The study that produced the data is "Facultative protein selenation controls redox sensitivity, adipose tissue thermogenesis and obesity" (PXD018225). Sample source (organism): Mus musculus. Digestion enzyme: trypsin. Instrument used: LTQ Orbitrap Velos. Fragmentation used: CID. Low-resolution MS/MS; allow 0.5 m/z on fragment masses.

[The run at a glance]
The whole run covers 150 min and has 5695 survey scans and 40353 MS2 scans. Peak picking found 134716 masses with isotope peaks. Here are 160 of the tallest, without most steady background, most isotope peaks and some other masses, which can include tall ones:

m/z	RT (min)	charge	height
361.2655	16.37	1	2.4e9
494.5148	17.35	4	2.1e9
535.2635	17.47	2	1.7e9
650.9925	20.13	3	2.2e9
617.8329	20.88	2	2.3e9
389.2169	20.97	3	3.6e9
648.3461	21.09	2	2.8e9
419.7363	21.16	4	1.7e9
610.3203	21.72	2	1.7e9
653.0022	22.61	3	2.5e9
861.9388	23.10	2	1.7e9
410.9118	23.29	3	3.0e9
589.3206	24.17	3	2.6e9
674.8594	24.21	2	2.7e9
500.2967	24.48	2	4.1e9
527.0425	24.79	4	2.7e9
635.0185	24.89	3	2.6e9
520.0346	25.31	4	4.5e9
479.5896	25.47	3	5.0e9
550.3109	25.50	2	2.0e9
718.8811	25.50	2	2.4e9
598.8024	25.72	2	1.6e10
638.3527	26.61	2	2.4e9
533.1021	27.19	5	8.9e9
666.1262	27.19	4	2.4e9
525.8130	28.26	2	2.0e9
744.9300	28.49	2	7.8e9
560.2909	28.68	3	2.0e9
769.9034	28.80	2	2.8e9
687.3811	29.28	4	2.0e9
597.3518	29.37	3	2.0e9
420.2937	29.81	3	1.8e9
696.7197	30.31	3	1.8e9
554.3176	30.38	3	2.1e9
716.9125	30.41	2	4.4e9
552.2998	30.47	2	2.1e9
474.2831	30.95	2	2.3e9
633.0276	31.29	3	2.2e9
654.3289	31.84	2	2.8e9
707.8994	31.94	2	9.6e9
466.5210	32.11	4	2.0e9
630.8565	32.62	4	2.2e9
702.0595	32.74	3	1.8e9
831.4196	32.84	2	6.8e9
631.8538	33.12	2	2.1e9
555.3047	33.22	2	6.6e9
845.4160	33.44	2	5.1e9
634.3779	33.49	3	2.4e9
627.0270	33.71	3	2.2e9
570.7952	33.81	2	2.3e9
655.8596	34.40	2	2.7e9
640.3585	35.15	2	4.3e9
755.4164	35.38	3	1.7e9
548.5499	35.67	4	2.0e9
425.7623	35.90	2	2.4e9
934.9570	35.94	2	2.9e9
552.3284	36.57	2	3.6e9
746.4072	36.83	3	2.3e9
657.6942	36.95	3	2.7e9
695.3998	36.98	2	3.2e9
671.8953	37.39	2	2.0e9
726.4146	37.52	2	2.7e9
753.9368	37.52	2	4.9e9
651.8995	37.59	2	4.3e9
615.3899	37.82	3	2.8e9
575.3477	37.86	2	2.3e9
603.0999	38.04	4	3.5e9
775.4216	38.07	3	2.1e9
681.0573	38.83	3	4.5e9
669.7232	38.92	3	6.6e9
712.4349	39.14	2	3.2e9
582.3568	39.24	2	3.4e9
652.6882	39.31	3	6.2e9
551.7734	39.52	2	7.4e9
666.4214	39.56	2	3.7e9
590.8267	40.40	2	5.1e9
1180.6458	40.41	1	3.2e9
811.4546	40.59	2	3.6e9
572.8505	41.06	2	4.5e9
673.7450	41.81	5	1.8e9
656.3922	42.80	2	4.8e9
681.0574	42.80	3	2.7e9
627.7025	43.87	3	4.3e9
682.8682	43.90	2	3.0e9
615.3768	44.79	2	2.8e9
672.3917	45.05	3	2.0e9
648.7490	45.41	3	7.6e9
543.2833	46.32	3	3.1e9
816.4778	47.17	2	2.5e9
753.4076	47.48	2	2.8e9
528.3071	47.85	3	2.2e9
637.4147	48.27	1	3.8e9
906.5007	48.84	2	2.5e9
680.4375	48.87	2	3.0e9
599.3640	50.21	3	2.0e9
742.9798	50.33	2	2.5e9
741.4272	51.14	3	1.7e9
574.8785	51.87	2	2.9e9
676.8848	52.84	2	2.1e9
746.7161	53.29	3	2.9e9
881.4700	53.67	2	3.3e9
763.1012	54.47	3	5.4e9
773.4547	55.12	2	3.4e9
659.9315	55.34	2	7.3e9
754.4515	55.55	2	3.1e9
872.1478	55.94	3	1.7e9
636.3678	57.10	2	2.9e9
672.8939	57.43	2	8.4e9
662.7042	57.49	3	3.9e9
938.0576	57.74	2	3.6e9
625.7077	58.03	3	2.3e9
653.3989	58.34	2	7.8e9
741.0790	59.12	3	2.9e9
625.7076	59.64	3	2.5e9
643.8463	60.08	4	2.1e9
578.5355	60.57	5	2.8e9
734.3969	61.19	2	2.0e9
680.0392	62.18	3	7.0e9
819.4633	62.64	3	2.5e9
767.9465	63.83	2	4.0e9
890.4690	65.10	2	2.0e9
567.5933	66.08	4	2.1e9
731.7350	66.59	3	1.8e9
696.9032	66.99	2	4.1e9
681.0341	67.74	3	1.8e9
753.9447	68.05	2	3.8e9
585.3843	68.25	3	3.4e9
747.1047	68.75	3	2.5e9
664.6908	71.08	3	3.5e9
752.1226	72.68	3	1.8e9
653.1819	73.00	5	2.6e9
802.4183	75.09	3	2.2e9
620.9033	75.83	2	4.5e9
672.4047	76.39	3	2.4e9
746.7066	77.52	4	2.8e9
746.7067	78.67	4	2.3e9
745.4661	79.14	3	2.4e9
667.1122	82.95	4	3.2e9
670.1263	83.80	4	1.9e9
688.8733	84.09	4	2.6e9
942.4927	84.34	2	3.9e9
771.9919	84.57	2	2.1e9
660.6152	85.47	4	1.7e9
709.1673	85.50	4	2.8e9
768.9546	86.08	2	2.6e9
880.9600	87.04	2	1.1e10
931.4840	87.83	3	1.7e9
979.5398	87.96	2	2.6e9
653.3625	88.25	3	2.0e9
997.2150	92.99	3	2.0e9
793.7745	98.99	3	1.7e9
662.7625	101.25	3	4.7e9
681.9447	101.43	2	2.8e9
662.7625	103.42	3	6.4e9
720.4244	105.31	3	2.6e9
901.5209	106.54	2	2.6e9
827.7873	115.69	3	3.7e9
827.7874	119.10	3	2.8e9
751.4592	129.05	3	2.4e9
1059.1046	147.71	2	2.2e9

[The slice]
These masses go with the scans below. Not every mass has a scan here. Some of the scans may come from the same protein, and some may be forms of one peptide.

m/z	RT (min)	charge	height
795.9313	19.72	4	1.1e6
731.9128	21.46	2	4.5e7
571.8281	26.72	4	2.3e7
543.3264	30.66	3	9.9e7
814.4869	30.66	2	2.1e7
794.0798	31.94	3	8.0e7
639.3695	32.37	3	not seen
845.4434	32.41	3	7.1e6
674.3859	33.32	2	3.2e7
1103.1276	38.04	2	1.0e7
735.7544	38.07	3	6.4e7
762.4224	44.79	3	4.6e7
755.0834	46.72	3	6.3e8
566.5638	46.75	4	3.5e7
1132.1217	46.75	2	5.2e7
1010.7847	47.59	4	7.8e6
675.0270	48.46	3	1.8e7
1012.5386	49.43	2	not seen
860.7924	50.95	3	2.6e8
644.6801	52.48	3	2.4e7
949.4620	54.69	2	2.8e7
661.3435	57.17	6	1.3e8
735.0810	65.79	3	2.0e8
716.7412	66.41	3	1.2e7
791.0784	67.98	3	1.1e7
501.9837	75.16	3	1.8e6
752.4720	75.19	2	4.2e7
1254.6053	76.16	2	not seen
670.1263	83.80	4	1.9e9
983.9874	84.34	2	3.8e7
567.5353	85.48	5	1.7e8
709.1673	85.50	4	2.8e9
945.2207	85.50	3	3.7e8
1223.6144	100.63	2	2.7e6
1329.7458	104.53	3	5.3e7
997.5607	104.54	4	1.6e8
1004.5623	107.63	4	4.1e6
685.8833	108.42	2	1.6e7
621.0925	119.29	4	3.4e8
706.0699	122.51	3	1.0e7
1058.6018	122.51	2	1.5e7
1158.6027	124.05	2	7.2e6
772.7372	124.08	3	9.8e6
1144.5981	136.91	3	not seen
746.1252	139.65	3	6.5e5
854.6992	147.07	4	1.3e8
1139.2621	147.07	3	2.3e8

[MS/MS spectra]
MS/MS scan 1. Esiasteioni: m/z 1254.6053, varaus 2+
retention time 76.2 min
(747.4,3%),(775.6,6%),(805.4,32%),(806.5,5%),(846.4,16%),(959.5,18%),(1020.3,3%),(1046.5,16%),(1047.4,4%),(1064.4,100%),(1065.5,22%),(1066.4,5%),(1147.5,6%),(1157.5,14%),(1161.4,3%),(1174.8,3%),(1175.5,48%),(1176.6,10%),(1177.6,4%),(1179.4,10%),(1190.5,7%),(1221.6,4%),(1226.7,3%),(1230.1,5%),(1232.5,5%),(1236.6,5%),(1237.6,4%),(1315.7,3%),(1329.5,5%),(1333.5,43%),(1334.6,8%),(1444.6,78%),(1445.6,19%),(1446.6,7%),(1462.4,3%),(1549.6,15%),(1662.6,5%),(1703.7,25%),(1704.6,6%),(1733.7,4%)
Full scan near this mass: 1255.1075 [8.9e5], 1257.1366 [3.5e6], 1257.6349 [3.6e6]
Candidate peptides:
  (tmt)-IGC(nem)FALSEPGN(deam)GSDAGAASTTAR, probable, 90%
Protein: Short-chain specific acyl-CoA dehydrogenase, mitochondrial (Acads, Q07417)
Fragment ions: [(805.4, "y9"), (1064.4, "y12"), (1179.4, "y13"), (1236.6, "y14"), (1333.5, "y15"), (1549.6, "y17"), (1662.6, "y18"), (1733.7, "y19"), (846.4, "b5"), (959.5, "b6"), (1046.5, "b7"), (1175.5, "b8"), (1329.5, "b10"), (1444.6, "b11"), (1703.7, "b14"), (1161.4, "y13-H2O"), (1315.7, "y15-H2O"), (1157.5, "b8-H2O"), (747.4, "a4"), (1147.5, "a8"), (806.5, "y9 isotope"), (1065.5, "y12 isotope"), (1176.6, "b8 isotope"), (1237.6, "y14 isotope"), (1334.6, "y15 isotope"), (1445.6, "b11 isotope"), (1704.6, "b14 isotope")]

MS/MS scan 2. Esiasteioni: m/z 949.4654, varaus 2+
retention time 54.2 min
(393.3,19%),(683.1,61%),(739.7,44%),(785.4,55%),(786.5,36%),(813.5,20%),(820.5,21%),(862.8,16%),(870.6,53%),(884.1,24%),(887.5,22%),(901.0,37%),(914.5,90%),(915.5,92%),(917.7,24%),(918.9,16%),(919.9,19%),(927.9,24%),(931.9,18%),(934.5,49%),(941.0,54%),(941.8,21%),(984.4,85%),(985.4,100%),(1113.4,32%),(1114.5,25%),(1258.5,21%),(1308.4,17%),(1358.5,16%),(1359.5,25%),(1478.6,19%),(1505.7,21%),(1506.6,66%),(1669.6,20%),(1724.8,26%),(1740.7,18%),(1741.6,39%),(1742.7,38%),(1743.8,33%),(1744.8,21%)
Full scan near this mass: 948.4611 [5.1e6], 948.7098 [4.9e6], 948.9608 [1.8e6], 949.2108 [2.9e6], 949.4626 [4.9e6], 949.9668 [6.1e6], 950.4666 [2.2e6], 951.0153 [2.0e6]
Candidate peptides:
  (tmt)-YFTC(nem)DEGHGIFVR, secure, 99%
Protein: Dynactin subunit 1 (Dctn1, O08788)
Fragment ions: [(785.4, "y7"), (914.5, "y8"), (1358.5, "y11"), (1505.7, "y12"), (393.3, "b1"), (984.4, "b5"), (1113.4, "b6"), (683.1, "b9++"), (786.5, "y7 isotope"), (1114.5, "b6 isotope")]

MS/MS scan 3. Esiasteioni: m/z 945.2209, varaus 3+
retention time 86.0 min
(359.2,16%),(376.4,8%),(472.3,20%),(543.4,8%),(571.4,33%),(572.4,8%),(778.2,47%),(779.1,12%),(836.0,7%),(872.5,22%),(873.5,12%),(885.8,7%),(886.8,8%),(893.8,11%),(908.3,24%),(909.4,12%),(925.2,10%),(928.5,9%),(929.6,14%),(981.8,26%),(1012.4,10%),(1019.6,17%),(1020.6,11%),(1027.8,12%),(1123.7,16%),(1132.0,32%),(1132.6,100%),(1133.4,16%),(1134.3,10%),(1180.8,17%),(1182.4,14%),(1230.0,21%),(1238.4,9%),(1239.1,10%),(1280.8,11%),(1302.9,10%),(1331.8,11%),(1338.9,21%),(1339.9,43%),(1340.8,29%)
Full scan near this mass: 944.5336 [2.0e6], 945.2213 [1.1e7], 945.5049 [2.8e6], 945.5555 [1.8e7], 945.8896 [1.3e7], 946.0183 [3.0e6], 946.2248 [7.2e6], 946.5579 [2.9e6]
Candidate peptides:
  (tmt)-ELVPIAAQLDREHLFPTAQVK(tmt), probable, 90%
Protein: Short-chain specific acyl-CoA dehydrogenase, mitochondrial (Acads, Q07417)
Fragment ions: [(376.4, "y1"), (872.5, "y6"), (1019.6, "y7"), (1132.6, "y8"), (778.2, "y11++"), (1132.0, "y18++"), (1238.4, "y20++"), (359.2, "b1"), (472.3, "b2"), (571.4, "b3"), (908.3, "b14++"), (981.8, "b15++"), (1230.0, "b20++"), (543.4, "a3"), (572.4, "b3 isotope"), (873.5, "y6 isotope"), (1020.6, "y7 isotope"), (1133.4, "y8 isotope")]

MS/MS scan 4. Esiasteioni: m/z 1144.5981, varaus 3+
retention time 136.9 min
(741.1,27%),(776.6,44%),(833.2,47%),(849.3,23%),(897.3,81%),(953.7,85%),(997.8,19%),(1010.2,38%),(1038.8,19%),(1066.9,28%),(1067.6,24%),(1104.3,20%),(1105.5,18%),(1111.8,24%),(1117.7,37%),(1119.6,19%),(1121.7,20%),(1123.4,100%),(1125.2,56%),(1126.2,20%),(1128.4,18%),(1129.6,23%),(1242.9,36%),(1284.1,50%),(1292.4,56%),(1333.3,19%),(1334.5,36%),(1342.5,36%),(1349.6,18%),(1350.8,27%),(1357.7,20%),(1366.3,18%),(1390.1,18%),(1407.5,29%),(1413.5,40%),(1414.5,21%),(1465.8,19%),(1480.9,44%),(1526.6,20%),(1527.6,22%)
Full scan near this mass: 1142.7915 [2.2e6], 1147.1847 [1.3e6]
Candidate peptides:
  (tmt)-LAASEAATAISHQAIQILGGMGYVTEM(ox)PAER, probable, 95%
Protein: Short-chain specific acyl-CoA dehydrogenase, mitochondrial (Acads, Q07417)
Fragment ions: [(849.3, "y7"), (1413.5, "y13"), (1526.6, "y14"), (1366.3, "y26++"), (741.1, "b13++"), (776.6, "b14++"), (833.2, "b15++"), (897.3, "b16++"), (953.7, "b17++"), (1010.2, "b18++"), (1038.8, "b19++"), (1242.9, "b23++"), (1292.4, "b24++"), (1342.5, "b25++"), (1407.5, "b26++"), (1480.9, "b27++ or b13"), (1414.5, "y13 isotope"), (1527.6, "y14 isotope")]

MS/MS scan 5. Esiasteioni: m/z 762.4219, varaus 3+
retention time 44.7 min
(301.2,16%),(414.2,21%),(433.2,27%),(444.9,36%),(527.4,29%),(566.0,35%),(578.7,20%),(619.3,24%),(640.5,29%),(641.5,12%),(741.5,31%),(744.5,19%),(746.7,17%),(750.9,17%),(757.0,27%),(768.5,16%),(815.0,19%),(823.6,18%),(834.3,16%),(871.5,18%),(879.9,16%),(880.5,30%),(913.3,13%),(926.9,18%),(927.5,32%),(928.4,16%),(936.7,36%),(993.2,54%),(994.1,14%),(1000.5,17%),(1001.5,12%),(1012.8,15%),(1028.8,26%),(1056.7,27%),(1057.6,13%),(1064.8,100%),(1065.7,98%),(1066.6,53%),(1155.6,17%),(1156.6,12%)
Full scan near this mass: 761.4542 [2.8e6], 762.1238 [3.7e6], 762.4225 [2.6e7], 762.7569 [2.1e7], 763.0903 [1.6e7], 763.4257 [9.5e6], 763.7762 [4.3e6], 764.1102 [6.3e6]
Candidate peptides:
  (tmt)-ALLLQGSNEIELRGEGNSR, secure, 99%
Protein: Collagen alpha-1(I) chain (Col1a1, P11087)
Fragment ions: [(433.2, "y4"), (619.3, "y6"), (444.9, "y8++"), (566.0, "y10++"), (823.6, "y15++"), (879.9, "y16++"), (936.7, "y17++"), (993.2, "y18++"), (301.2, "b1"), (414.2, "b2"), (527.4, "b3"), (640.5, "b4"), (768.5, "b5"), (1155.6, "b9"), (578.7, "b9++"), (834.3, "b13++"), (926.9, "b15++"), (1012.8, "b17++"), (1000.5, "y9-NH3"), (641.5, "b4 isotope"), (1001.5, "y9-NH3 isotope"), (1156.6, "b9 isotope")]

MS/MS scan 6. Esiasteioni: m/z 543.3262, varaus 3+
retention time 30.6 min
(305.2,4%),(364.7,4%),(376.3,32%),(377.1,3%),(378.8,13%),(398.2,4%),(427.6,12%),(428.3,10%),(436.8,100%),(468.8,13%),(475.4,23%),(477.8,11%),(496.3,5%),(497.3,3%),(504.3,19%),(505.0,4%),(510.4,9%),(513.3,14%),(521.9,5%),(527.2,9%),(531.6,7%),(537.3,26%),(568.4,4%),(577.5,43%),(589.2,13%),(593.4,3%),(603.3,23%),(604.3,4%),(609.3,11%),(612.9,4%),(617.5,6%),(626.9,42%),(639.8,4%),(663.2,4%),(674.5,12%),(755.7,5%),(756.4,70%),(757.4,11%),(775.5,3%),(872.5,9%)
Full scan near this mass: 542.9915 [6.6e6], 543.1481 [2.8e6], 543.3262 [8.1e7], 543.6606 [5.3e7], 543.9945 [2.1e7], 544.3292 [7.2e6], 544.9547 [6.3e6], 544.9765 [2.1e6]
Against scan 3, this peptide measures about 1205.68 Da lighter. The peaks in common include that scan's y1 and y6. Shifted by that mass, divided by the ion's charge: scan 3's b14++ to 305.2 (b3++ here), b15++ to 378.8 (b4++ here), b20++ to 626.9 (b9++ here).
Candidate peptides:
  (tmt)-EHLFPTAQVK(tmt), secure, 99%
Protein: Short-chain specific acyl-CoA dehydrogenase, mitochondrial (Acads, Q07417)
Fragment ions: [(376.3, "y1"), (475.4, "y2"), (603.3, "y3"), (674.5, "y4"), (775.5, "y5"), (872.5, "y6"), (436.8, "y6++"), (510.4, "y7++"), (496.3, "b2"), (609.3, "b3"), (305.2, "b3++"), (756.4, "b4"), (378.8, "b4++"), (477.8, "b6++"), (513.3, "b7++"), (577.5, "b8++"), (626.9, "b9++"), (468.8, "b6-H2O++"), (504.3, "b7-H2O++"), (568.4, "b8-H2O++"), (427.6, "b5++ or y6-H2O++"), (537.3, "precursor-H2O+++"), (377.1, "y1 isotope"), (604.3, "y3 isotope"), (757.4, "b4 isotope")]

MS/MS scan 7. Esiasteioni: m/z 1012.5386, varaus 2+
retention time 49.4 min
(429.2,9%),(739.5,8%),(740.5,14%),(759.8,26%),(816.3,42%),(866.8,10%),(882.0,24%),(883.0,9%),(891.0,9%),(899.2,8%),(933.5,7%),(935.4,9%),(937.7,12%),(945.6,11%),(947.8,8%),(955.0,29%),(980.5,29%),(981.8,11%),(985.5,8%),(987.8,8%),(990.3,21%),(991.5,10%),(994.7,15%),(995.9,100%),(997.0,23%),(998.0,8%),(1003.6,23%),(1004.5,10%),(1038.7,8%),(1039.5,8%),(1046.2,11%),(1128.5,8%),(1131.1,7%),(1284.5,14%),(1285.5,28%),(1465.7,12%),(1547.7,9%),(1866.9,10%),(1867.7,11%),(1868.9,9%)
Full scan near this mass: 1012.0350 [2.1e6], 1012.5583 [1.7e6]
Candidate peptides:
  (tmt)-AGALQC(nem)SPSDVYTK(tmt) at M+1, uncertain, 55%
Protein: Talin-1 (Tln1, P26039), if the peptide is right
Fragment ions: [(739.5, "y4"), (1038.7, "y7"), (429.2, "b3"), (985.5, "b7"), (1284.5, "b10")]

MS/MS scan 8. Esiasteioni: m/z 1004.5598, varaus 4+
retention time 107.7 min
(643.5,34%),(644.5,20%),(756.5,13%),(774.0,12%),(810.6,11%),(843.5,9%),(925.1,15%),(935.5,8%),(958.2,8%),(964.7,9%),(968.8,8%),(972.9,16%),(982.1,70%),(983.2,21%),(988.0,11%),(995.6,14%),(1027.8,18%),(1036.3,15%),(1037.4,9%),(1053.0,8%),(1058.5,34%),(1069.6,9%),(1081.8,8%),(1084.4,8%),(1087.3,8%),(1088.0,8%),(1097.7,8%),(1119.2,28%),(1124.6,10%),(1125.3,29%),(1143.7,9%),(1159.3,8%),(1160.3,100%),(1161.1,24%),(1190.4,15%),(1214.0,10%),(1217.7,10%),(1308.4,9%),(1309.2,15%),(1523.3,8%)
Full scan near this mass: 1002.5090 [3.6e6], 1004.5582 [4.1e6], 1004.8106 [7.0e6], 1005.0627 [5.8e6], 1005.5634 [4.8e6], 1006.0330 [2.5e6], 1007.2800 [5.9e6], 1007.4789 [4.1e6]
Candidate peptides:
  (tmt)-STNVAVDSGGFDELGGLLK(tmt)PTVAS(fo)QNQSLPVAK(tmt), outside chance, 25%
  (tmt)-STNVAVDSGGFDELGGLLK(tmt)PT(fo)VASQNQSLPVAK(tmt), outside chance, 10%
These differ only in where the modification sits.
Protein: Phosphatidylinositol-binding clathrin assembly protein (Picalm, Q7M6Y3), if the peptide is right
Fragment ions (first sequence): [(643.5, "y4"), (756.5, "y5"), (843.5, "y6"), (1214.0, "y9"), (1027.8, "y15++"), (1084.4, "y16++"), (925.1, "b17++"), (1160.3, "b19++"), (1309.2, "b22++"), (1523.3, "b26++")]

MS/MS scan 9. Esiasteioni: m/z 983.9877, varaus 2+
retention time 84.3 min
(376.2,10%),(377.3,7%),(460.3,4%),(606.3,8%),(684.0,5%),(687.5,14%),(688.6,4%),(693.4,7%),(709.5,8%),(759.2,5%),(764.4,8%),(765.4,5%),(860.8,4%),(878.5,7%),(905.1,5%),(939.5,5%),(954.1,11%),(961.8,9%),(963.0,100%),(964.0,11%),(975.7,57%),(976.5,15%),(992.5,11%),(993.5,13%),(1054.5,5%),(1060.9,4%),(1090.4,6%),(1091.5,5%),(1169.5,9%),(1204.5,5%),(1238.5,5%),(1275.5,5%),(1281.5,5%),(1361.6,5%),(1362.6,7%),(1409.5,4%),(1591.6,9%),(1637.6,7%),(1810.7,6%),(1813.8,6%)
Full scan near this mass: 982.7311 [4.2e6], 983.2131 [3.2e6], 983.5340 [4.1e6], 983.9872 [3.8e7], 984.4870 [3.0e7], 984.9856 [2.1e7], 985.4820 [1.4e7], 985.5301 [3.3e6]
Candidate peptides:
  (tmt)-FTQSALDC(nem)MGVEVGR, secure, 99%
Protein: Dynactin subunit 1 (Dctn1, O08788)
Fragment ions: [(1090.4, "y9"), (1361.6, "y12"), (606.3, "b3"), (693.4, "b4"), (764.4, "b5"), (992.5, "b7"), (765.4, "b5 isotope"), (1091.5, "y9 isotope")]

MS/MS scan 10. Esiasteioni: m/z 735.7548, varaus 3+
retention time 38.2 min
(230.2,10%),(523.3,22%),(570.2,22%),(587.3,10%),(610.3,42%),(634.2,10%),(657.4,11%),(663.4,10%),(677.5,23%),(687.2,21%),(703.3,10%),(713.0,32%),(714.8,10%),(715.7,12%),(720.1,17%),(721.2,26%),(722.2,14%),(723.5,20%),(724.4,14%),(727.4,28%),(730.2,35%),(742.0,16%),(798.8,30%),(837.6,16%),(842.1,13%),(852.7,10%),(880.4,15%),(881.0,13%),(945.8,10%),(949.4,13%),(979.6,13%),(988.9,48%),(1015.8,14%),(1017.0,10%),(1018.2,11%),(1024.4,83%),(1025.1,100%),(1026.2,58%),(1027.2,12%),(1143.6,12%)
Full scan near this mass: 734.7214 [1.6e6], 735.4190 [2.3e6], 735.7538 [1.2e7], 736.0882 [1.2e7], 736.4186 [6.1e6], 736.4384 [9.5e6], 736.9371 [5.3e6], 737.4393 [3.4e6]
Candidate peptides:
  (tmt)-SESTFK(tmt)NTEISFK(tmt), secure, 99%
Protein: Fatty acid-binding protein, adipocyte (Fabp4, P04117)
Fragment ions: [(523.3, "y2"), (610.3, "y3"), (723.5, "y4"), (852.7, "y5"), (713.0, "y8++"), (880.4, "y11++"), (634.2, "b4"), (570.2, "b6++"), (677.5, "b8++"), (742.0, "b9++"), (798.8, "b10++"), (842.1, "b11++"), (730.2, "precursor-H2O+++")]

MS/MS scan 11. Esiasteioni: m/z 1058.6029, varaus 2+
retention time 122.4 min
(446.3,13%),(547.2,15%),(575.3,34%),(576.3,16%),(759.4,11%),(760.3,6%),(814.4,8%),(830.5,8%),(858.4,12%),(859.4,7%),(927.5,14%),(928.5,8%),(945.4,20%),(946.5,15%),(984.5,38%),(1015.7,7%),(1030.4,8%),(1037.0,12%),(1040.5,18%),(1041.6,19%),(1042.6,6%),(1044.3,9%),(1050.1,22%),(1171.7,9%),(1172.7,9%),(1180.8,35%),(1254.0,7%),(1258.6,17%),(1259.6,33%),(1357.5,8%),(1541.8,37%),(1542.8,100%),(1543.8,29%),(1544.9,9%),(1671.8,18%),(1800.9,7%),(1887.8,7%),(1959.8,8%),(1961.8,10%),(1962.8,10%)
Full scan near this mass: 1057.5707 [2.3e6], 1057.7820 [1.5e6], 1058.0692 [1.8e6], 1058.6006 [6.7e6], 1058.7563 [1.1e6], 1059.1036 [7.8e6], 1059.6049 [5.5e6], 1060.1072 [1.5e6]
Candidate peptides:
  (tmt)-SEEPSVSLPFLQTALLR, probable, 90%
Protein: Centrosomal protein of 170 kDa (Cep170, Q6A065)
Fragment ions: [(814.4, "y7"), (1171.7, "y10"), (1258.6, "y11"), (1541.8, "y14"), (446.3, "b2"), (575.3, "b3"), (759.4, "b5"), (858.4, "b6"), (945.4, "b7"), (1041.6, "y9-NH3"), (927.5, "b7-H2O"), (1040.5, "b8-H2O"), (547.2, "a3"), (830.5, "a6"), (1030.4, "a8"), (1800.9, "a15"), (576.3, "b3 isotope"), (760.3, "b5 isotope"), (859.4, "b6 isotope"), (928.5, "b7-H2O isotope"), (1042.6, "y9-NH3 isotope")]

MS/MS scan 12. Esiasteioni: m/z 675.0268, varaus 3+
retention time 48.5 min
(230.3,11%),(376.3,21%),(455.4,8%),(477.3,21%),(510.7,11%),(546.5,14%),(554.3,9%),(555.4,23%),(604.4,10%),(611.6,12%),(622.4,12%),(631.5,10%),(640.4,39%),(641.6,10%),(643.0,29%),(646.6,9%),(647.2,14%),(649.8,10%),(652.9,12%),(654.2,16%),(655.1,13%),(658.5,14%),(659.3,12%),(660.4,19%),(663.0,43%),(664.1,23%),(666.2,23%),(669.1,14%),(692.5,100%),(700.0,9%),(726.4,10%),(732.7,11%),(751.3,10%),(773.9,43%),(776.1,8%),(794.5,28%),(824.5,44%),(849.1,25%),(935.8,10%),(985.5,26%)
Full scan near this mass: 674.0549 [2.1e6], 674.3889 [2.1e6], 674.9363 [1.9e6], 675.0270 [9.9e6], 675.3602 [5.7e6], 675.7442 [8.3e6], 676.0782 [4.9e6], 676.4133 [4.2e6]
Candidate peptides:
  (tmt)-AGALQC(nem)SPSDVYTK(tmt), probable, 90%
Protein: Talin-1 (Tln1, P26039)
Fragment ions: [(376.3, "y1"), (477.3, "y2"), (640.4, "y3"), (985.5, "b7"), (643.0, "b10++"), (692.5, "b11++"), (773.9, "b12++"), (824.5, "b13++"), (622.4, "y3-H2O")]

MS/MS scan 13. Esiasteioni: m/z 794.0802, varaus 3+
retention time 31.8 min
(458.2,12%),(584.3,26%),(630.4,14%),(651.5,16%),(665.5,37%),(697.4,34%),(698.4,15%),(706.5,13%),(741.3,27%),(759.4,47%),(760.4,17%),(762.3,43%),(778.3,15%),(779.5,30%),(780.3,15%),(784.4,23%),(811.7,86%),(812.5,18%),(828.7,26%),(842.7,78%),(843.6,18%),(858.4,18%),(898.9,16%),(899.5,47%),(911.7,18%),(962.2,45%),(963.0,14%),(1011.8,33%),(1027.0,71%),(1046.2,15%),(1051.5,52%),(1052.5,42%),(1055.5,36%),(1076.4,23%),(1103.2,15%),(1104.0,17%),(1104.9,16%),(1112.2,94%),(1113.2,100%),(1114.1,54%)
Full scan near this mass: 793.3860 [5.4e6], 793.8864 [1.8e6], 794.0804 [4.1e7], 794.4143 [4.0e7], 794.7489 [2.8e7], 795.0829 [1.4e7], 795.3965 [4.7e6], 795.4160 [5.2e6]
Candidate peptides:
  (tmt)-VETAEVC(nem)SRPQELPQSPR, secure, 99%
Protein: Ubiquitin carboxyl-terminal hydrolase MINDY-1 (Mindy1, Q76LS9)
Fragment ions: [(584.3, "y5"), (697.4, "y6"), (1051.5, "y9"), (762.3, "y12++"), (811.7, "y13++"), (911.7, "y15++"), (962.2, "y16++"), (1027.0, "y17++"), (458.2, "b2"), (630.4, "b4"), (759.4, "b5"), (858.4, "b6"), (665.5, "b9++"), (778.3, "b11++"), (842.7, "b12++"), (898.9, "b13++"), (1011.8, "b15++"), (1055.5, "b16++"), (1104.0, "b17++"), (741.3, "b5-H2O"), (1046.2, "b16-H2O++"), (698.4, "y6 isotope"), (760.4, "b5 isotope"), (1052.5, "y9 isotope")]

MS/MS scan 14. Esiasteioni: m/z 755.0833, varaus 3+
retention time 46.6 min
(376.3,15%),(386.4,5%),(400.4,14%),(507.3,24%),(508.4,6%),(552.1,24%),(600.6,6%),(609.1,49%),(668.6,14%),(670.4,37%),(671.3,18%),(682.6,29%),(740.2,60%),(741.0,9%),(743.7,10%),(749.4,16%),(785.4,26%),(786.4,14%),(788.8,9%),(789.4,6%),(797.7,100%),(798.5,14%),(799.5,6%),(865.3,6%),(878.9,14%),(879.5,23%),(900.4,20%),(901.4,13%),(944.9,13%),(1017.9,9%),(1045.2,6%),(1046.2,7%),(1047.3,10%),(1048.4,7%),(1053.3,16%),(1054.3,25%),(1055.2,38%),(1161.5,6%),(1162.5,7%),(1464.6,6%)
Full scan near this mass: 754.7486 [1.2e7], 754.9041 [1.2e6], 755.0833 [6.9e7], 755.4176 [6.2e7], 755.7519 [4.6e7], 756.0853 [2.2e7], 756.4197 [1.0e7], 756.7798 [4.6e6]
Candidate peptides:
  (tmt)-K(tmt)LVSSENFDDYMK(tmt), secure, 99%
Protein: Fatty acid-binding protein, adipocyte (Fabp4, P04117)
Fragment ions: [(376.3, "y1"), (507.3, "y2"), (670.4, "y3"), (785.4, "y4"), (900.4, "y5"), (1161.5, "y7"), (1464.6, "y10"), (400.4, "b3++"), (552.1, "b6++"), (609.1, "b7++"), (682.6, "b8++"), (740.2, "b9++"), (797.7, "b10++"), (878.9, "b11++"), (944.9, "b12++"), (749.4, "precursor-H2O+++"), (508.4, "y2 isotope"), (671.3, "y3 isotope"), (786.4, "y4 isotope"), (901.4, "y5 isotope")]

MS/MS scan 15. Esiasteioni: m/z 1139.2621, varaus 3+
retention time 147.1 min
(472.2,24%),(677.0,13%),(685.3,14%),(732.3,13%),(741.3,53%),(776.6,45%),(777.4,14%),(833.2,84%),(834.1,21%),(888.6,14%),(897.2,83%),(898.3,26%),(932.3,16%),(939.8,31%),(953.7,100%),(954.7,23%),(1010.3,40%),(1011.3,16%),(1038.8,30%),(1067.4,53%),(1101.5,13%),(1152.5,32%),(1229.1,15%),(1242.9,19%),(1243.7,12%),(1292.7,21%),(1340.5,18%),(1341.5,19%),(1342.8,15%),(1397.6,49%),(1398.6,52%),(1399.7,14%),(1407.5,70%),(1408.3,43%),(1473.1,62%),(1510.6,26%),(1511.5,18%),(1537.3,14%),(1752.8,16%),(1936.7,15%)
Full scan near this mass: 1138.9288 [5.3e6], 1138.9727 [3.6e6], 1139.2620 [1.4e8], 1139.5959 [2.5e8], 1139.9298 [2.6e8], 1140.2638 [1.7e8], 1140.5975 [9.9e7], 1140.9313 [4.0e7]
Relative to scan 4, the neutral mass is about 16.01 Da lighter. Shared peaks include that scan's b16++, b17++, b18++, b19++, b23++, b24++, b25++ and b26++. Moved by the same mass: scan 4's y13 to 1397.6, y14 to 1510.6.
Candidate peptides:
  (tmt)-LAASEAATAISHQAIQILGGMGYVTEMPAER, secure, 99%
Protein: Short-chain specific acyl-CoA dehydrogenase, mitochondrial (Acads, Q07417)
Fragment ions: [(472.2, "y4"), (732.3, "y6"), (932.3, "y8"), (1152.5, "y10"), (1340.5, "y12"), (1397.6, "y13"), (1510.6, "y14"), (1101.5, "y20++"), (1537.3, "y30++"), (677.0, "b12++"), (741.3, "b13++"), (776.6, "b14++"), (833.2, "b15++"), (897.2, "b16++"), (953.7, "b17++"), (1010.3, "b18++"), (1038.8, "b19++"), (1067.4, "b20++"), (1242.9, "b23++"), (1292.7, "b24++"), (1342.8, "b25++"), (1407.5, "b26++"), (1473.1, "b27++"), (1511.5, "y14 isotope")]

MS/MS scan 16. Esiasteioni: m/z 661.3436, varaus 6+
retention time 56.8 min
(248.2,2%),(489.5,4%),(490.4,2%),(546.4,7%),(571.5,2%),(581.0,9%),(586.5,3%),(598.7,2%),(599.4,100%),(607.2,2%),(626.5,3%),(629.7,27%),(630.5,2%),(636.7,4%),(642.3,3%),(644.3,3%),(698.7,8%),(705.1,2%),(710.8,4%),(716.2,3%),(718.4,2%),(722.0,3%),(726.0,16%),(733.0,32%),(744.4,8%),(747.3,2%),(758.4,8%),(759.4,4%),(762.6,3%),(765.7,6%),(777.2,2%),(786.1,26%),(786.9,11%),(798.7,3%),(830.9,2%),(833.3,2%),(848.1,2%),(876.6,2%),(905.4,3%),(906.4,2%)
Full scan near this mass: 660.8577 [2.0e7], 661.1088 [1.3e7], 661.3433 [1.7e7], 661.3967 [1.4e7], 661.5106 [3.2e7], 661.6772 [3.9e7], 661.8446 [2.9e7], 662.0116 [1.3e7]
Candidate peptides: no confident match

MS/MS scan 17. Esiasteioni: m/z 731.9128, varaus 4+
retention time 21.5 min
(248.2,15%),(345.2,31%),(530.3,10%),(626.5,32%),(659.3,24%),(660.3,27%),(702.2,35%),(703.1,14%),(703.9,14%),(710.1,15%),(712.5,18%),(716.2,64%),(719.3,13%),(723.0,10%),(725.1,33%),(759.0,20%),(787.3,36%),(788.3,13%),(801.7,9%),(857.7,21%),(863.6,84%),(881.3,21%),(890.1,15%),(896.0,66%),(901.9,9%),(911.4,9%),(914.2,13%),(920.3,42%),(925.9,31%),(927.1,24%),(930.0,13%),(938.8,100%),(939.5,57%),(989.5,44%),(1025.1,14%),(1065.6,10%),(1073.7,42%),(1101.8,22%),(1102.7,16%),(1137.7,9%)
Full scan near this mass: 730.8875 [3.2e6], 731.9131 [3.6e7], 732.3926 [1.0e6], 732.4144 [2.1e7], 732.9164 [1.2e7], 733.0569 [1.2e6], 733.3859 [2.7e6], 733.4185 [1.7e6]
Candidate peptides: unknown

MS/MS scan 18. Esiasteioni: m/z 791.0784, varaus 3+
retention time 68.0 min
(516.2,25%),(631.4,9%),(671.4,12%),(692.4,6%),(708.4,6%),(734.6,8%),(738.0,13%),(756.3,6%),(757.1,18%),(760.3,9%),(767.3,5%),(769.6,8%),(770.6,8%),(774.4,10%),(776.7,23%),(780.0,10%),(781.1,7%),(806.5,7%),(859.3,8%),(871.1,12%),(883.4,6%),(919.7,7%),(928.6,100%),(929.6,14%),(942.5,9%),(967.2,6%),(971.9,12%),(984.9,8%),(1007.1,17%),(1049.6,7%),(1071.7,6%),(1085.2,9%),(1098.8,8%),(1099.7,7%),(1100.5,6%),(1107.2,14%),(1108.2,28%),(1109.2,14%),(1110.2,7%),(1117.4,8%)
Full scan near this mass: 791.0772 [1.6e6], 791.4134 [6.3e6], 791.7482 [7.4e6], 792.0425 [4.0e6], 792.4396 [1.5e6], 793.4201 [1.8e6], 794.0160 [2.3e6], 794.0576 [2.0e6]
Candidate peptides:
  (tmt)-EAIQLVNTREEVEDLC(nem)R, secure, 99%
Protein: Delta-1-pyrroline-5-carboxylate synthase (Aldh18a1, Q9Z110)
Fragment ions: [(516.2, "y3"), (631.4, "y4"), (760.3, "y5"), (859.3, "y6"), (1117.4, "y8"), (971.9, "y15++"), (1007.1, "y16++"), (671.4, "b4"), (883.4, "b6"), (692.4, "b10++"), (757.1, "b11++"), (806.5, "b12++"), (871.1, "b13++"), (928.6, "b14++")]

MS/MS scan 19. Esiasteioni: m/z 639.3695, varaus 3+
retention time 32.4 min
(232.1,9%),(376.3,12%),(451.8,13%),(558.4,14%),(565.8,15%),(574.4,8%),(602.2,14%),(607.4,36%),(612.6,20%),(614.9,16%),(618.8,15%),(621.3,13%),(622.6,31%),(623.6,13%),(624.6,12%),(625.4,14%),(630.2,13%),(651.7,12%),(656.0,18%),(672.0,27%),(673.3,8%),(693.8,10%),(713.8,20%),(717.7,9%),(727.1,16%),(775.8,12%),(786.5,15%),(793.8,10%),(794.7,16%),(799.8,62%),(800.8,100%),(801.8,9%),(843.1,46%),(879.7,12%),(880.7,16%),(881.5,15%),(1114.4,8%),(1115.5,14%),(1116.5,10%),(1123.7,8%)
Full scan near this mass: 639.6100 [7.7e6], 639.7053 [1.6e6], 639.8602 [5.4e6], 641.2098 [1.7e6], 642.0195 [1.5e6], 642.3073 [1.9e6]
Candidate peptides:
  (tmt)-DK(tmt)AEVELVVQDGR, secure, 99%
Protein: Vascular cell adhesion protein 1 (Q544V4)
Fragment ions: [(232.1, "y2"), (574.4, "y5"), (673.3, "y6"), (607.4, "y11++"), (451.8, "b4++"), (565.8, "b6++"), (622.6, "b7++"), (672.0, "b8++"), (843.1, "b11++"), (786.5, "y7 or y12++")]

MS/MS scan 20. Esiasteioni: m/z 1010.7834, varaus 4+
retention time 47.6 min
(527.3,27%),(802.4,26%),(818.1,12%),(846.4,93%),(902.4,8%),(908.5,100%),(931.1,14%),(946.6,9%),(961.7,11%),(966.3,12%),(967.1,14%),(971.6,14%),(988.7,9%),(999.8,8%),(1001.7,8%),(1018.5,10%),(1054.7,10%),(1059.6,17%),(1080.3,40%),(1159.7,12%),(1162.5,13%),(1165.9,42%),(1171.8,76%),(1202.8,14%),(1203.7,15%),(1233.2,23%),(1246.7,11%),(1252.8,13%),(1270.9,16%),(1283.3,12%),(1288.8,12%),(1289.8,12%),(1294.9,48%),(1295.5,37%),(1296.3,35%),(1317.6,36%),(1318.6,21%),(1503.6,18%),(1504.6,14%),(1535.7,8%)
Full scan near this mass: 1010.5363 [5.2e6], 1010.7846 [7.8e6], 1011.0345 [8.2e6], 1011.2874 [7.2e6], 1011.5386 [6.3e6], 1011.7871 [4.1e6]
Candidate peptides:
  (tmt)-LGEASDSELADADK(tmt)ASVASEVSTTSSTSK(tmt)PPTGR at M+1, secure, 99%
Protein: Centrosomal protein of 170 kDa (Cep170, Q6A065)
Fragment ions: [(527.3, "y5"), (971.6, "y7"), (1159.7, "y9"), (1246.7, "y10"), (1535.7, "y13"), (818.1, "y14++"), (961.7, "y17++"), (1054.7, "y19++"), (846.4, "y21+++"), (908.5, "y23+++"), (946.6, "y24+++"), (1080.3, "y28+++"), (1233.2, "y33+++"), (802.4, "b6"), (1018.5, "b8"), (1317.6, "b11"), (1503.6, "b13"), (931.1, "b14++"), (1059.6, "b17++"), (1252.8, "b21++"), (1296.3, "b22++"), (1171.8, "b29+++"), (1318.6, "b11 isotope"), (1504.6, "b13 isotope")]

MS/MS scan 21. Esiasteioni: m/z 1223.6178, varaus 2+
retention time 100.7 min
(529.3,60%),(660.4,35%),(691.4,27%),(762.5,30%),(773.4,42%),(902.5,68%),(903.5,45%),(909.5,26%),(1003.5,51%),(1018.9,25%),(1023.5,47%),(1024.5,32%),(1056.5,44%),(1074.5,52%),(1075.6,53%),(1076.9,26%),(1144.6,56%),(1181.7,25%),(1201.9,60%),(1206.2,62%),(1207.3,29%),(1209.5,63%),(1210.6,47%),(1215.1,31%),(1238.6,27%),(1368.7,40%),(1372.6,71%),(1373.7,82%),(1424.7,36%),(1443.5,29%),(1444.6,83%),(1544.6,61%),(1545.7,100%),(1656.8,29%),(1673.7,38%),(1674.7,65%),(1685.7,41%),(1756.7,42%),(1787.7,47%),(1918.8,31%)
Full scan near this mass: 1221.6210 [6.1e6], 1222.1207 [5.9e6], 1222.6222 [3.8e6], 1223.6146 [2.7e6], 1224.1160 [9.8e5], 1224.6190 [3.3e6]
Candidate peptides:
  (tmt)-LGEMIETAYGENFAC(nem)SK(tmt), probable, 90%
Protein: Threonine synthase-like 1 (Thnsl1, Q8BH55)
Fragment ions: [(691.4, "y3"), (762.5, "y4"), (909.5, "y5"), (1023.5, "y6"), (1209.5, "y8"), (1372.6, "y9"), (1443.5, "y10"), (1544.6, "y11"), (1673.7, "y12"), (529.3, "b3"), (660.4, "b4"), (773.4, "b5"), (902.5, "b6"), (1003.5, "b7"), (1074.5, "b8"), (1656.8, "a13 or y12-NH3"), (903.5, "b6 isotope"), (1024.5, "y6 isotope"), (1210.6, "y8 isotope")]

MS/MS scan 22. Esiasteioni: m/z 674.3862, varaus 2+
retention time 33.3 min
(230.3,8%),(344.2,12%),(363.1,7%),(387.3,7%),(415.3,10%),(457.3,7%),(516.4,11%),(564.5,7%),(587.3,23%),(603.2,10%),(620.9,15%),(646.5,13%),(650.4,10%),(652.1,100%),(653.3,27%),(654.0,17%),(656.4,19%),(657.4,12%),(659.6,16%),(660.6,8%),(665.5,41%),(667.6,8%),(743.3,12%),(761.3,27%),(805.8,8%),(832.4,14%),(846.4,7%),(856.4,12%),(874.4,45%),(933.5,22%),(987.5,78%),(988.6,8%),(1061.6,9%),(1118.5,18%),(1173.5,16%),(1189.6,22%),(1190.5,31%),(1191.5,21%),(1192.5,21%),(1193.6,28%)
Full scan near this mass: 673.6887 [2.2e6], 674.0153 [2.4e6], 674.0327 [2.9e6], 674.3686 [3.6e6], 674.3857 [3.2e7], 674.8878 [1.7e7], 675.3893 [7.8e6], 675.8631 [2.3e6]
Candidate peptides:
  (tmt)-GQTASSLLWR, secure, 99%
Protein: A-kinase anchor protein 9 (Akap9, Q70FJ1)
Fragment ions: [(832.4, "y7"), (933.5, "y8"), (1061.6, "y9"), (415.3, "b2"), (516.4, "b3"), (874.4, "b7"), (987.5, "b8"), (1173.5, "b9"), (344.2, "y2-NH3"), (457.3, "y3-NH3"), (856.4, "b7-H2O"), (387.3, "a2"), (846.4, "a7"), (587.3, "b4 or y4"), (656.4, "y5-H2O or b5-H2O"), (743.3, "b6-H2O or y6-H2O"), (761.3, "y6 or b6"), (665.5, "precursor-H2O++"), (988.6, "b8 isotope")]

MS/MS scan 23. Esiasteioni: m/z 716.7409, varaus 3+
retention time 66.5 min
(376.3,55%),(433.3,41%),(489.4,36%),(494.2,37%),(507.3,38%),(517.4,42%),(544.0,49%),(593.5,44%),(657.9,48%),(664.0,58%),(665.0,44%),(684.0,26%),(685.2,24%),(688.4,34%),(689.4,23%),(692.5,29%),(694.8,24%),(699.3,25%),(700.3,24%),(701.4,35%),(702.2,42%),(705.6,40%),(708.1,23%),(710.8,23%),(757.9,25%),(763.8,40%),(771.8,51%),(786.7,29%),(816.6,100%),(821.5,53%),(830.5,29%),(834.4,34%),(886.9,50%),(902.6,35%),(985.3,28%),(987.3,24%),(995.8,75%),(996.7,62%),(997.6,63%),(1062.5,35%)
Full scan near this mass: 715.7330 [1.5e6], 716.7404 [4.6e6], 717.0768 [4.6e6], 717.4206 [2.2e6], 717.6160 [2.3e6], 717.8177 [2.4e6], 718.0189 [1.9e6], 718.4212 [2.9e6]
Candidate peptides:
  (tmt)-DGDK(tmt)LVVEC(nem)VMK(tmt), secure, 99%
Protein: Fatty acid-binding protein, adipocyte (Fabp4, P04117)
Fragment ions: [(376.3, "y1"), (507.3, "y2"), (834.4, "y4"), (1062.5, "y6"), (816.6, "y9++"), (902.6, "y11++"), (517.4, "b3"), (544.0, "b6++"), (593.5, "b7++"), (657.9, "b8++"), (771.8, "b9++"), (821.5, "b10++"), (886.9, "b11++"), (489.4, "a3 or y2-H2O"), (710.8, "precursor-H2O+++")]

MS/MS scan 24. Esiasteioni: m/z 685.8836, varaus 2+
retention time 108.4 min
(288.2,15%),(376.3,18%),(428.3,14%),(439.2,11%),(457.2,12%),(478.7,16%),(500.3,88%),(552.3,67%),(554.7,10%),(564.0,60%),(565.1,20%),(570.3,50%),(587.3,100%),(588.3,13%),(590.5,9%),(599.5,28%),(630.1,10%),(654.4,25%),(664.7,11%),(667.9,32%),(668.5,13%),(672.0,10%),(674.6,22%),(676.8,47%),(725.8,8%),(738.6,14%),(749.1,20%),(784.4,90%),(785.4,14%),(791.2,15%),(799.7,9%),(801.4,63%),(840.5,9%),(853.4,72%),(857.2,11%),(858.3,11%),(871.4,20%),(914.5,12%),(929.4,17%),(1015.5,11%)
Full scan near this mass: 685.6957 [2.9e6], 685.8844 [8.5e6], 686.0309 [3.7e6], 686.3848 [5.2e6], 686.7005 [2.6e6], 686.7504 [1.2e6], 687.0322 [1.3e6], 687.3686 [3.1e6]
Candidate peptides: no peptide assigned

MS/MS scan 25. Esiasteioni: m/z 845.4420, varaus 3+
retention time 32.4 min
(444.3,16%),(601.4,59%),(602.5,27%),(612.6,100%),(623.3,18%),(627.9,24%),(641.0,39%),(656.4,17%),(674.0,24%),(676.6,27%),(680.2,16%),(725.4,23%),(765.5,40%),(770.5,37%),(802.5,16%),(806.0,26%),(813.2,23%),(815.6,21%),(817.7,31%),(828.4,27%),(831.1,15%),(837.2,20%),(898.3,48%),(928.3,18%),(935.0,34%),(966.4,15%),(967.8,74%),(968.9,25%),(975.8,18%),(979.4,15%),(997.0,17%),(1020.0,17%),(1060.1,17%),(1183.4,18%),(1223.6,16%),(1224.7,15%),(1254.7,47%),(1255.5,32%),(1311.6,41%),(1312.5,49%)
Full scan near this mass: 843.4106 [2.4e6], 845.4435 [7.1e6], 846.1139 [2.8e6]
Candidate peptides:
  (tmt)-GEAGPP(ox)GPAGFAGPPGADGQPGAK(tmt), outside chance, 30%
Protein: Collagen alpha-1(I) chain (Col1a1, P11087), if the peptide is right
Fragment ions: [(601.4, "y4"), (1223.6, "y11"), (612.6, "y11++"), (641.0, "y12++"), (676.6, "y13++"), (1060.1, "y22++"), (979.4, "b9"), (1183.4, "b11"), (1254.7, "b12"), (627.9, "b12++"), (1311.6, "b13"), (656.4, "b13++"), (817.7, "b17++"), (967.8, "b20++"), (623.3, "b5-H2O"), (602.5, "y4 isotope"), (1224.7, "y11 isotope"), (1255.5, "b12 isotope")]

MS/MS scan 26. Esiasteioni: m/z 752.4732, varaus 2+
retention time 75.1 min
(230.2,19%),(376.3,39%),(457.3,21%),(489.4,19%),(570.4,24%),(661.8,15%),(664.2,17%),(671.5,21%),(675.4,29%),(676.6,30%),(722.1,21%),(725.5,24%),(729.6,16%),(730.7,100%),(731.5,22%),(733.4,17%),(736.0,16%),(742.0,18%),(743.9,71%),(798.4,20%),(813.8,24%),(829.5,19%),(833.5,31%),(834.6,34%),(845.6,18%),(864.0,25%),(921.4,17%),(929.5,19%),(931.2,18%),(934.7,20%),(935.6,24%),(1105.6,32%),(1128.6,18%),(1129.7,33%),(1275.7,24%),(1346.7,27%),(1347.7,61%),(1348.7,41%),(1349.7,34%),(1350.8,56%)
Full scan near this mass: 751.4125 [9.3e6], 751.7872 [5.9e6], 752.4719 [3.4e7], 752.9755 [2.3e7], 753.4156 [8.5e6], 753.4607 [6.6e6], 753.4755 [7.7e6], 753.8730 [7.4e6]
Candidate peptides:
  (tmt)-GLGLTGTWLK(tmt), secure, 99%
Protein: Methylated-DNA--protein-cysteine methyltransferase (Mgmt, P26187)
Fragment ions: [(376.3, "y1"), (489.4, "y2"), (675.4, "y3"), (833.5, "y5"), (934.7, "y6"), (457.3, "b3"), (570.4, "b4"), (671.5, "b5"), (829.5, "b7"), (1128.6, "b9")]

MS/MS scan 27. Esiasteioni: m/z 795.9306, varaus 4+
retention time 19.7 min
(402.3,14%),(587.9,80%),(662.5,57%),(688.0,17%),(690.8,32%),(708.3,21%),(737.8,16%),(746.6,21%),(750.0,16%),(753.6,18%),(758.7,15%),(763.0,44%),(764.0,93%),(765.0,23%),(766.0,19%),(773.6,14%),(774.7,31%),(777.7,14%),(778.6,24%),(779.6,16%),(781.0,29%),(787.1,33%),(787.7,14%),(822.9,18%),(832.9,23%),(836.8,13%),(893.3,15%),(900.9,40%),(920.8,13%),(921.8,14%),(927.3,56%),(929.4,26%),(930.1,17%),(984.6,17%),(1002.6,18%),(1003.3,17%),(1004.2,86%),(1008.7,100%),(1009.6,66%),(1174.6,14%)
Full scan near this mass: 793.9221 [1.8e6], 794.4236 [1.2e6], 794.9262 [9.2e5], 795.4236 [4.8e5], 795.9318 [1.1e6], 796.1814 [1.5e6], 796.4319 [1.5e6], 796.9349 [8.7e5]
Candidate peptides:
  (tmt)-GDTGAK(tmt)GEP(ox)GATGVQGPPGPAGEEGK(tmt)R, uncertain, 40%
Protein: Collagen alpha-1(I) chain (Col1a1, P11087), if the peptide is right
Fragment ions: [(662.5, "y11++"), (832.9, "y15++"), (1004.2, "y19++"), (927.3, "y25+++"), (402.3, "b2"), (1174.6, "b8"), (587.9, "b8++"), (708.3, "b11++"), (787.7, "b13++"), (836.8, "b14++"), (900.9, "b15++"), (929.4, "b16++"), (778.6, "b13-H2O++")]

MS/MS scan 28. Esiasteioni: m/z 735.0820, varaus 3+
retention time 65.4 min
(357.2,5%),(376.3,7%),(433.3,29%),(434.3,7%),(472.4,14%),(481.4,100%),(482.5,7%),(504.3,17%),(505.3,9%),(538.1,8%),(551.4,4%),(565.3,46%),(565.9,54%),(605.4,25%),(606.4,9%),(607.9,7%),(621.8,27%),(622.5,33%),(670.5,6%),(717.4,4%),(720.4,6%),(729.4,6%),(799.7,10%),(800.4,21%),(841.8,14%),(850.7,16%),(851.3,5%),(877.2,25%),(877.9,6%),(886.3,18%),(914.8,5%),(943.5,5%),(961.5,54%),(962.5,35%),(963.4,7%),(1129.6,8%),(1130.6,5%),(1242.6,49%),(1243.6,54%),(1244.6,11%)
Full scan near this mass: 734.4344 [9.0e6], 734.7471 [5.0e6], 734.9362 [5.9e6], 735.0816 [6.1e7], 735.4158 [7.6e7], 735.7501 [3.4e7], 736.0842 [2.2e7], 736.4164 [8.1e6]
Candidate peptides:
  (tmt)-TEVRSLGVESDAQPQK(tmt) at M+1, uncertain, 40%
Protein: Stonin-1 (Ston1, Q8CDJ8), if the peptide is right
Fragment ions: [(376.3, "y1"), (504.3, "y2"), (729.4, "y4"), (800.4, "y5")]

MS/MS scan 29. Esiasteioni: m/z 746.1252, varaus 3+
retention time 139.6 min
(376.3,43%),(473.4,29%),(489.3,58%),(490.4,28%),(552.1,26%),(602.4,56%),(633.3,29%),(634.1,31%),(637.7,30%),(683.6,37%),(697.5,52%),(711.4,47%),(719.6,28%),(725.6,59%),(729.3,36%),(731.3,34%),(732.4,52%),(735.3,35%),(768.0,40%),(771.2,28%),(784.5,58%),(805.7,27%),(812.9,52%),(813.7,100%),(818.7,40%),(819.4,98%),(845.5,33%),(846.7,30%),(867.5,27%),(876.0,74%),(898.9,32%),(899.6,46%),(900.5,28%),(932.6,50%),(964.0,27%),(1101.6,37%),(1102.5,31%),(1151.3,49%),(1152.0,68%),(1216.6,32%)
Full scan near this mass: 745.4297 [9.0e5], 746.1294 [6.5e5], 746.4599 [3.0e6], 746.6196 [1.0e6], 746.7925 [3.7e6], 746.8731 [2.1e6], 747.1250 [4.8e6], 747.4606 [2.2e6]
Candidate peptides: no reliable match

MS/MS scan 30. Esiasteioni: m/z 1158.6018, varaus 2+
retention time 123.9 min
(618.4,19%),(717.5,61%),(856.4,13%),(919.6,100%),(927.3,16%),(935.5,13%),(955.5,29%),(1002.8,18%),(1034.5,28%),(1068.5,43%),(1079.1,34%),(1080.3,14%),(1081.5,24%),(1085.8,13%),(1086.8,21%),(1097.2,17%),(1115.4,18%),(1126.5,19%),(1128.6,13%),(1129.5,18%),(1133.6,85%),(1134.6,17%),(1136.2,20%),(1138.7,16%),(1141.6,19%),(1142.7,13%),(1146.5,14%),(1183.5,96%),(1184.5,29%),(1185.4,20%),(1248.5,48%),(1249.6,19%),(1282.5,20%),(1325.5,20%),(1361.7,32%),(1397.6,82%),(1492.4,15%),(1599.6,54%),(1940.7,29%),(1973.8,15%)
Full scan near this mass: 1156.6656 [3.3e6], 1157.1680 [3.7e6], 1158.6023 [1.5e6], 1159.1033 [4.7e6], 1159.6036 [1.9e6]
Candidate peptides:
  (tmt)-LGC(nem)C(nem)VIDVDSDVLEK(tmt), secure, 99%
Protein: Threonine synthase-like 1 (Thnsl1, Q8BH55)
Fragment ions: [(618.4, "y3"), (717.5, "y4"), (919.6, "y6"), (1034.5, "y7"), (1133.6, "y8"), (1248.5, "y9"), (1361.7, "y10"), (1973.8, "y14"), (856.4, "b4"), (955.5, "b5"), (1068.5, "b6"), (1183.5, "b7"), (1282.5, "b8"), (1397.6, "b9"), (1599.6, "b11"), (1940.7, "b14"), (927.3, "a5"), (1134.6, "y8 isotope"), (1184.5, "b7 isotope"), (1249.6, "y9 isotope")]

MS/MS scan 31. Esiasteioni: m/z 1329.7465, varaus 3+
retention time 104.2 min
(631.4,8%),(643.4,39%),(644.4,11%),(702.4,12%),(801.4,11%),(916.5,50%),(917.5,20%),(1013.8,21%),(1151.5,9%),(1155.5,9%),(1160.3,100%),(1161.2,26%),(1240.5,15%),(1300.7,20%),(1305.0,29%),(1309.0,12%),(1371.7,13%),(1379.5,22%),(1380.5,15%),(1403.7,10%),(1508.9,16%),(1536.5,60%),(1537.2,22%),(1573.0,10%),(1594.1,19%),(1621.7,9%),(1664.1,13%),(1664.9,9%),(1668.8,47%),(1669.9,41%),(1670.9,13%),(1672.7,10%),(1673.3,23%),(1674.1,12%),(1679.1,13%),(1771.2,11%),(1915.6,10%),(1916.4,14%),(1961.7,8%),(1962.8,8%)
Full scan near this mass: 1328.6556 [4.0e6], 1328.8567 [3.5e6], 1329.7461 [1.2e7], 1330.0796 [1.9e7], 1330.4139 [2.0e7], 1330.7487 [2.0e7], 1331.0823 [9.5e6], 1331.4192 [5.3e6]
Candidate peptides:
  (tmt)-STNVAVDSGGFDELGGLLK(tmt)PTVASQNQSLPVAK(tmt), probable, 90%
Protein: Phosphatidylinositol-binding clathrin assembly protein (Picalm, Q7M6Y3)
Fragment ions: [(643.4, "y4"), (1300.7, "y10"), (1371.7, "y11"), (1668.8, "y14"), (1013.8, "y15++"), (1155.5, "y18++"), (1240.5, "y20++"), (1305.0, "y21++"), (1536.5, "y26++"), (1594.1, "y27++"), (1679.1, "y29++"), (631.4, "b4"), (702.4, "b5"), (801.4, "b6"), (916.5, "b7"), (1379.5, "b12"), (1621.7, "b14"), (1961.7, "b18"), (1160.3, "b19++"), (1309.0, "b22++"), (1508.9, "b26++"), (1573.0, "b27++"), (1673.3, "b29++"), (1771.2, "b31++"), (1664.1, "b29-H2O++"), (1151.5, "b19-H2O++ or b19-NH3++"), (644.4, "y4 isotope"), (917.5, "b7 isotope"), (1380.5, "b12 isotope"), (1669.9, "y14 isotope"), (1962.8, "b18 isotope")]

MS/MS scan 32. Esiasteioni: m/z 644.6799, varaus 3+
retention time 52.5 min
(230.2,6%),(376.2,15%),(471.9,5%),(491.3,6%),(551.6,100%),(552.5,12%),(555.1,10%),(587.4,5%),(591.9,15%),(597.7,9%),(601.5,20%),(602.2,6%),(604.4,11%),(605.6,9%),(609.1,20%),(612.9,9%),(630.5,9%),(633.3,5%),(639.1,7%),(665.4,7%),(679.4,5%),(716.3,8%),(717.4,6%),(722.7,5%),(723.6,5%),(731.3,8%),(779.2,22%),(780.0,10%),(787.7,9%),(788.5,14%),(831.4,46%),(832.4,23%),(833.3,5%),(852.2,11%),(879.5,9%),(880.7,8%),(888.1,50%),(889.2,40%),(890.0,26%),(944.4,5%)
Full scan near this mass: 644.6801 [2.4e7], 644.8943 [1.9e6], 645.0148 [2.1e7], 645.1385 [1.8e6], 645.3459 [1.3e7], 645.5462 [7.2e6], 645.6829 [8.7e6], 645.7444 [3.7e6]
Candidate peptides:
  (tmt)-EEVEDLC(nem)RLDK(tmt), secure, 99%
Protein: Delta-1-pyrroline-5-carboxylate synthase (Aldh18a1, Q9Z110)
Fragment ions: [(376.2, "y1"), (491.3, "y2"), (604.4, "y3"), (551.6, "y6++"), (609.1, "y7++"), (722.7, "y9++"), (787.7, "y10++"), (716.3, "b4"), (831.4, "b5"), (944.4, "b6"), (779.2, "b10++"), (832.4, "b5 isotope")]

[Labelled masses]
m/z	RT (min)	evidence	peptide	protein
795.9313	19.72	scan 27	(tmt)-GDTGAK(tmt)GEP(ox)GATGVQGPPGPAGEEGK(tmt)R (only a guess)	Col1a1, if the peptide is right
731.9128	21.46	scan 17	unknown	-
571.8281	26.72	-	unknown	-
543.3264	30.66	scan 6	(tmt)-EHLFPTAQVK(tmt)	Acads
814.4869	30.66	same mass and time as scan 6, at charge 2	(tmt)-EHLFPTAQVK(tmt)	Acads
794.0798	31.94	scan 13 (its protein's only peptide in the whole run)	(tmt)-VETAEVC(nem)SRPQELPQSPR	Mindy1 (rests on one peptide)
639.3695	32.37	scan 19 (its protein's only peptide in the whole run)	(tmt)-DK(tmt)AEVELVVQDGR	Vascular cell adhesion protein 1 (Q544V4) (rests on one peptide)
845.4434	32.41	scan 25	(tmt)-GEAGPP(ox)GPAGFAGPPGADGQPGAK(tmt) (only a guess)	Col1a1, if the peptide is right
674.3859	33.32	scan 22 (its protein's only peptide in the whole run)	(tmt)-GQTASSLLWR	Akap9 (rests on one peptide)
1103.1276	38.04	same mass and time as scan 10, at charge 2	(tmt)-SESTFK(tmt)NTEISFK(tmt)	Fabp4
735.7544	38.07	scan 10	(tmt)-SESTFK(tmt)NTEISFK(tmt)	Fabp4
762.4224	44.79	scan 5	(tmt)-ALLLQGSNEIELRGEGNSR	Col1a1
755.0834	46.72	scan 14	(tmt)-K(tmt)LVSSENFDDYMK(tmt)	Fabp4
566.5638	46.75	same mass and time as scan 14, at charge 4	(tmt)-K(tmt)LVSSENFDDYMK(tmt)	Fabp4
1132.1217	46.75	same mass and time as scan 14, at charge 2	(tmt)-K(tmt)LVSSENFDDYMK(tmt)	Fabp4
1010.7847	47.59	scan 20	(tmt)-LGEASDSELADADK(tmt)ASVASEVSTTSSTSK(tmt)PPTGR at M+1	Cep170
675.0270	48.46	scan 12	(tmt)-AGALQC(nem)SPSDVYTK(tmt)	Tln1
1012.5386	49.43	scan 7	(tmt)-AGALQC(nem)SPSDVYTK(tmt) at M+1 (uncertain)	Tln1, if the peptide is right
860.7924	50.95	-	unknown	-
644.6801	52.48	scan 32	(tmt)-EEVEDLC(nem)RLDK(tmt)	Aldh18a1
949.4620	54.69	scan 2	(tmt)-YFTC(nem)DEGHGIFVR	Dctn1
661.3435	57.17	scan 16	unknown	-
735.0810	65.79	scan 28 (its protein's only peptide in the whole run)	(tmt)-TEVRSLGVESDAQPQK(tmt) at M+1 (only a guess)	Ston1, if the peptide is right (rests on one peptide)
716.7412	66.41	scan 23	(tmt)-DGDK(tmt)LVVEC(nem)VMK(tmt)	Fabp4
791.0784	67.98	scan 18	(tmt)-EAIQLVNTREEVEDLC(nem)R	Aldh18a1
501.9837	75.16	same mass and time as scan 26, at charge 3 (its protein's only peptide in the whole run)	(tmt)-GLGLTGTWLK(tmt)	Mgmt (rests on one peptide)
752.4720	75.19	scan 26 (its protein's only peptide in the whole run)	(tmt)-GLGLTGTWLK(tmt)	Mgmt (rests on one peptide)
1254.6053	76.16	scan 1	(tmt)-IGC(nem)FALSEPGN(deam)GSDAGAASTTAR	Acads
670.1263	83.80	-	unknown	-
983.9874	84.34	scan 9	(tmt)-FTQSALDC(nem)MGVEVGR	Dctn1
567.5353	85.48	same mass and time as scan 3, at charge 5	(tmt)-ELVPIAAQLDREHLFPTAQVK(tmt)	Acads
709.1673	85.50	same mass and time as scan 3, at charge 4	(tmt)-ELVPIAAQLDREHLFPTAQVK(tmt)	Acads
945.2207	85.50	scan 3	(tmt)-ELVPIAAQLDREHLFPTAQVK(tmt)	Acads
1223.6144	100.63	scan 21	(tmt)-LGEMIETAYGENFAC(nem)SK(tmt)	Thnsl1
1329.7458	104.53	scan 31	(tmt)-STNVAVDSGGFDELGGLLK(tmt)PTVASQNQSLPVAK(tmt)	Picalm
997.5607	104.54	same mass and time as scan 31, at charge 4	(tmt)-STNVAVDSGGFDELGGLLK(tmt)PTVASQNQSLPVAK(tmt)	Picalm
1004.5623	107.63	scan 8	(tmt)-STNVAVDSGGFDELGGLLK(tmt)PTVAS(fo)QNQSLPVAK(tmt) (only a guess)	Picalm, if the peptide is right
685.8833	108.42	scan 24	unknown	-
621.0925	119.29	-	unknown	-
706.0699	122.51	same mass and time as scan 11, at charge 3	(tmt)-SEEPSVSLPFLQTALLR	Cep170
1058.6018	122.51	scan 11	(tmt)-SEEPSVSLPFLQTALLR	Cep170
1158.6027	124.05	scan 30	(tmt)-LGC(nem)C(nem)VIDVDSDVLEK(tmt)	Thnsl1
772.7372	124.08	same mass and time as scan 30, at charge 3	(tmt)-LGC(nem)C(nem)VIDVDSDVLEK(tmt)	Thnsl1
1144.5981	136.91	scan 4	(tmt)-LAASEAATAISHQAIQILGGMGYVTEM(ox)PAER	Acads
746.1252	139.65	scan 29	unknown	-
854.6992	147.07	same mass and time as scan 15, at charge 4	(tmt)-LAASEAATAISHQAIQILGGMGYVTEMPAER	Acads
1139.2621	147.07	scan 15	(tmt)-LAASEAATAISHQAIQILGGMGYVTEMPAER	Acads

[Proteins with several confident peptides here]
- Scans 1, 3, 4, 6 and 15: 4 peptides of Short-chain specific acyl-CoA dehydrogenase, mitochondrial (Acads, Q07417). These scans cover residues 52-72, 149-171 and 350-380 of its 412 residues.
- Scans 2 and 9: 2 peptides of Dynactin subunit 1 (Dctn1, O08788). These scans cover residues 78-90 and 752-766 of its 1281 residues.
- Scans 10, 14 and 23: 3 peptides of Fatty acid-binding protein, adipocyte (Fabp4, P04117). These scans cover residues 10-22, 54-66 and 110-121 of its 132 residues.
- Scans 11 and 20: 2 peptides of Centrosomal protein of 170 kDa (Cep170, Q6A065). These scans cover residues 443-459 and 1098-1131 of its 1588 residues.
- Scans 18 and 32: 2 peptides of Delta-1-pyrroline-5-carboxylate synthase (Aldh18a1, Q9Z110). These scans cover residues 531-550 of its 795 residues.
- Scans 21 and 30: 2 peptides of Threonine synthase-like 1 (Thnsl1, Q8BH55). These scans cover residues 79-93 and 310-326 of its 747 residues.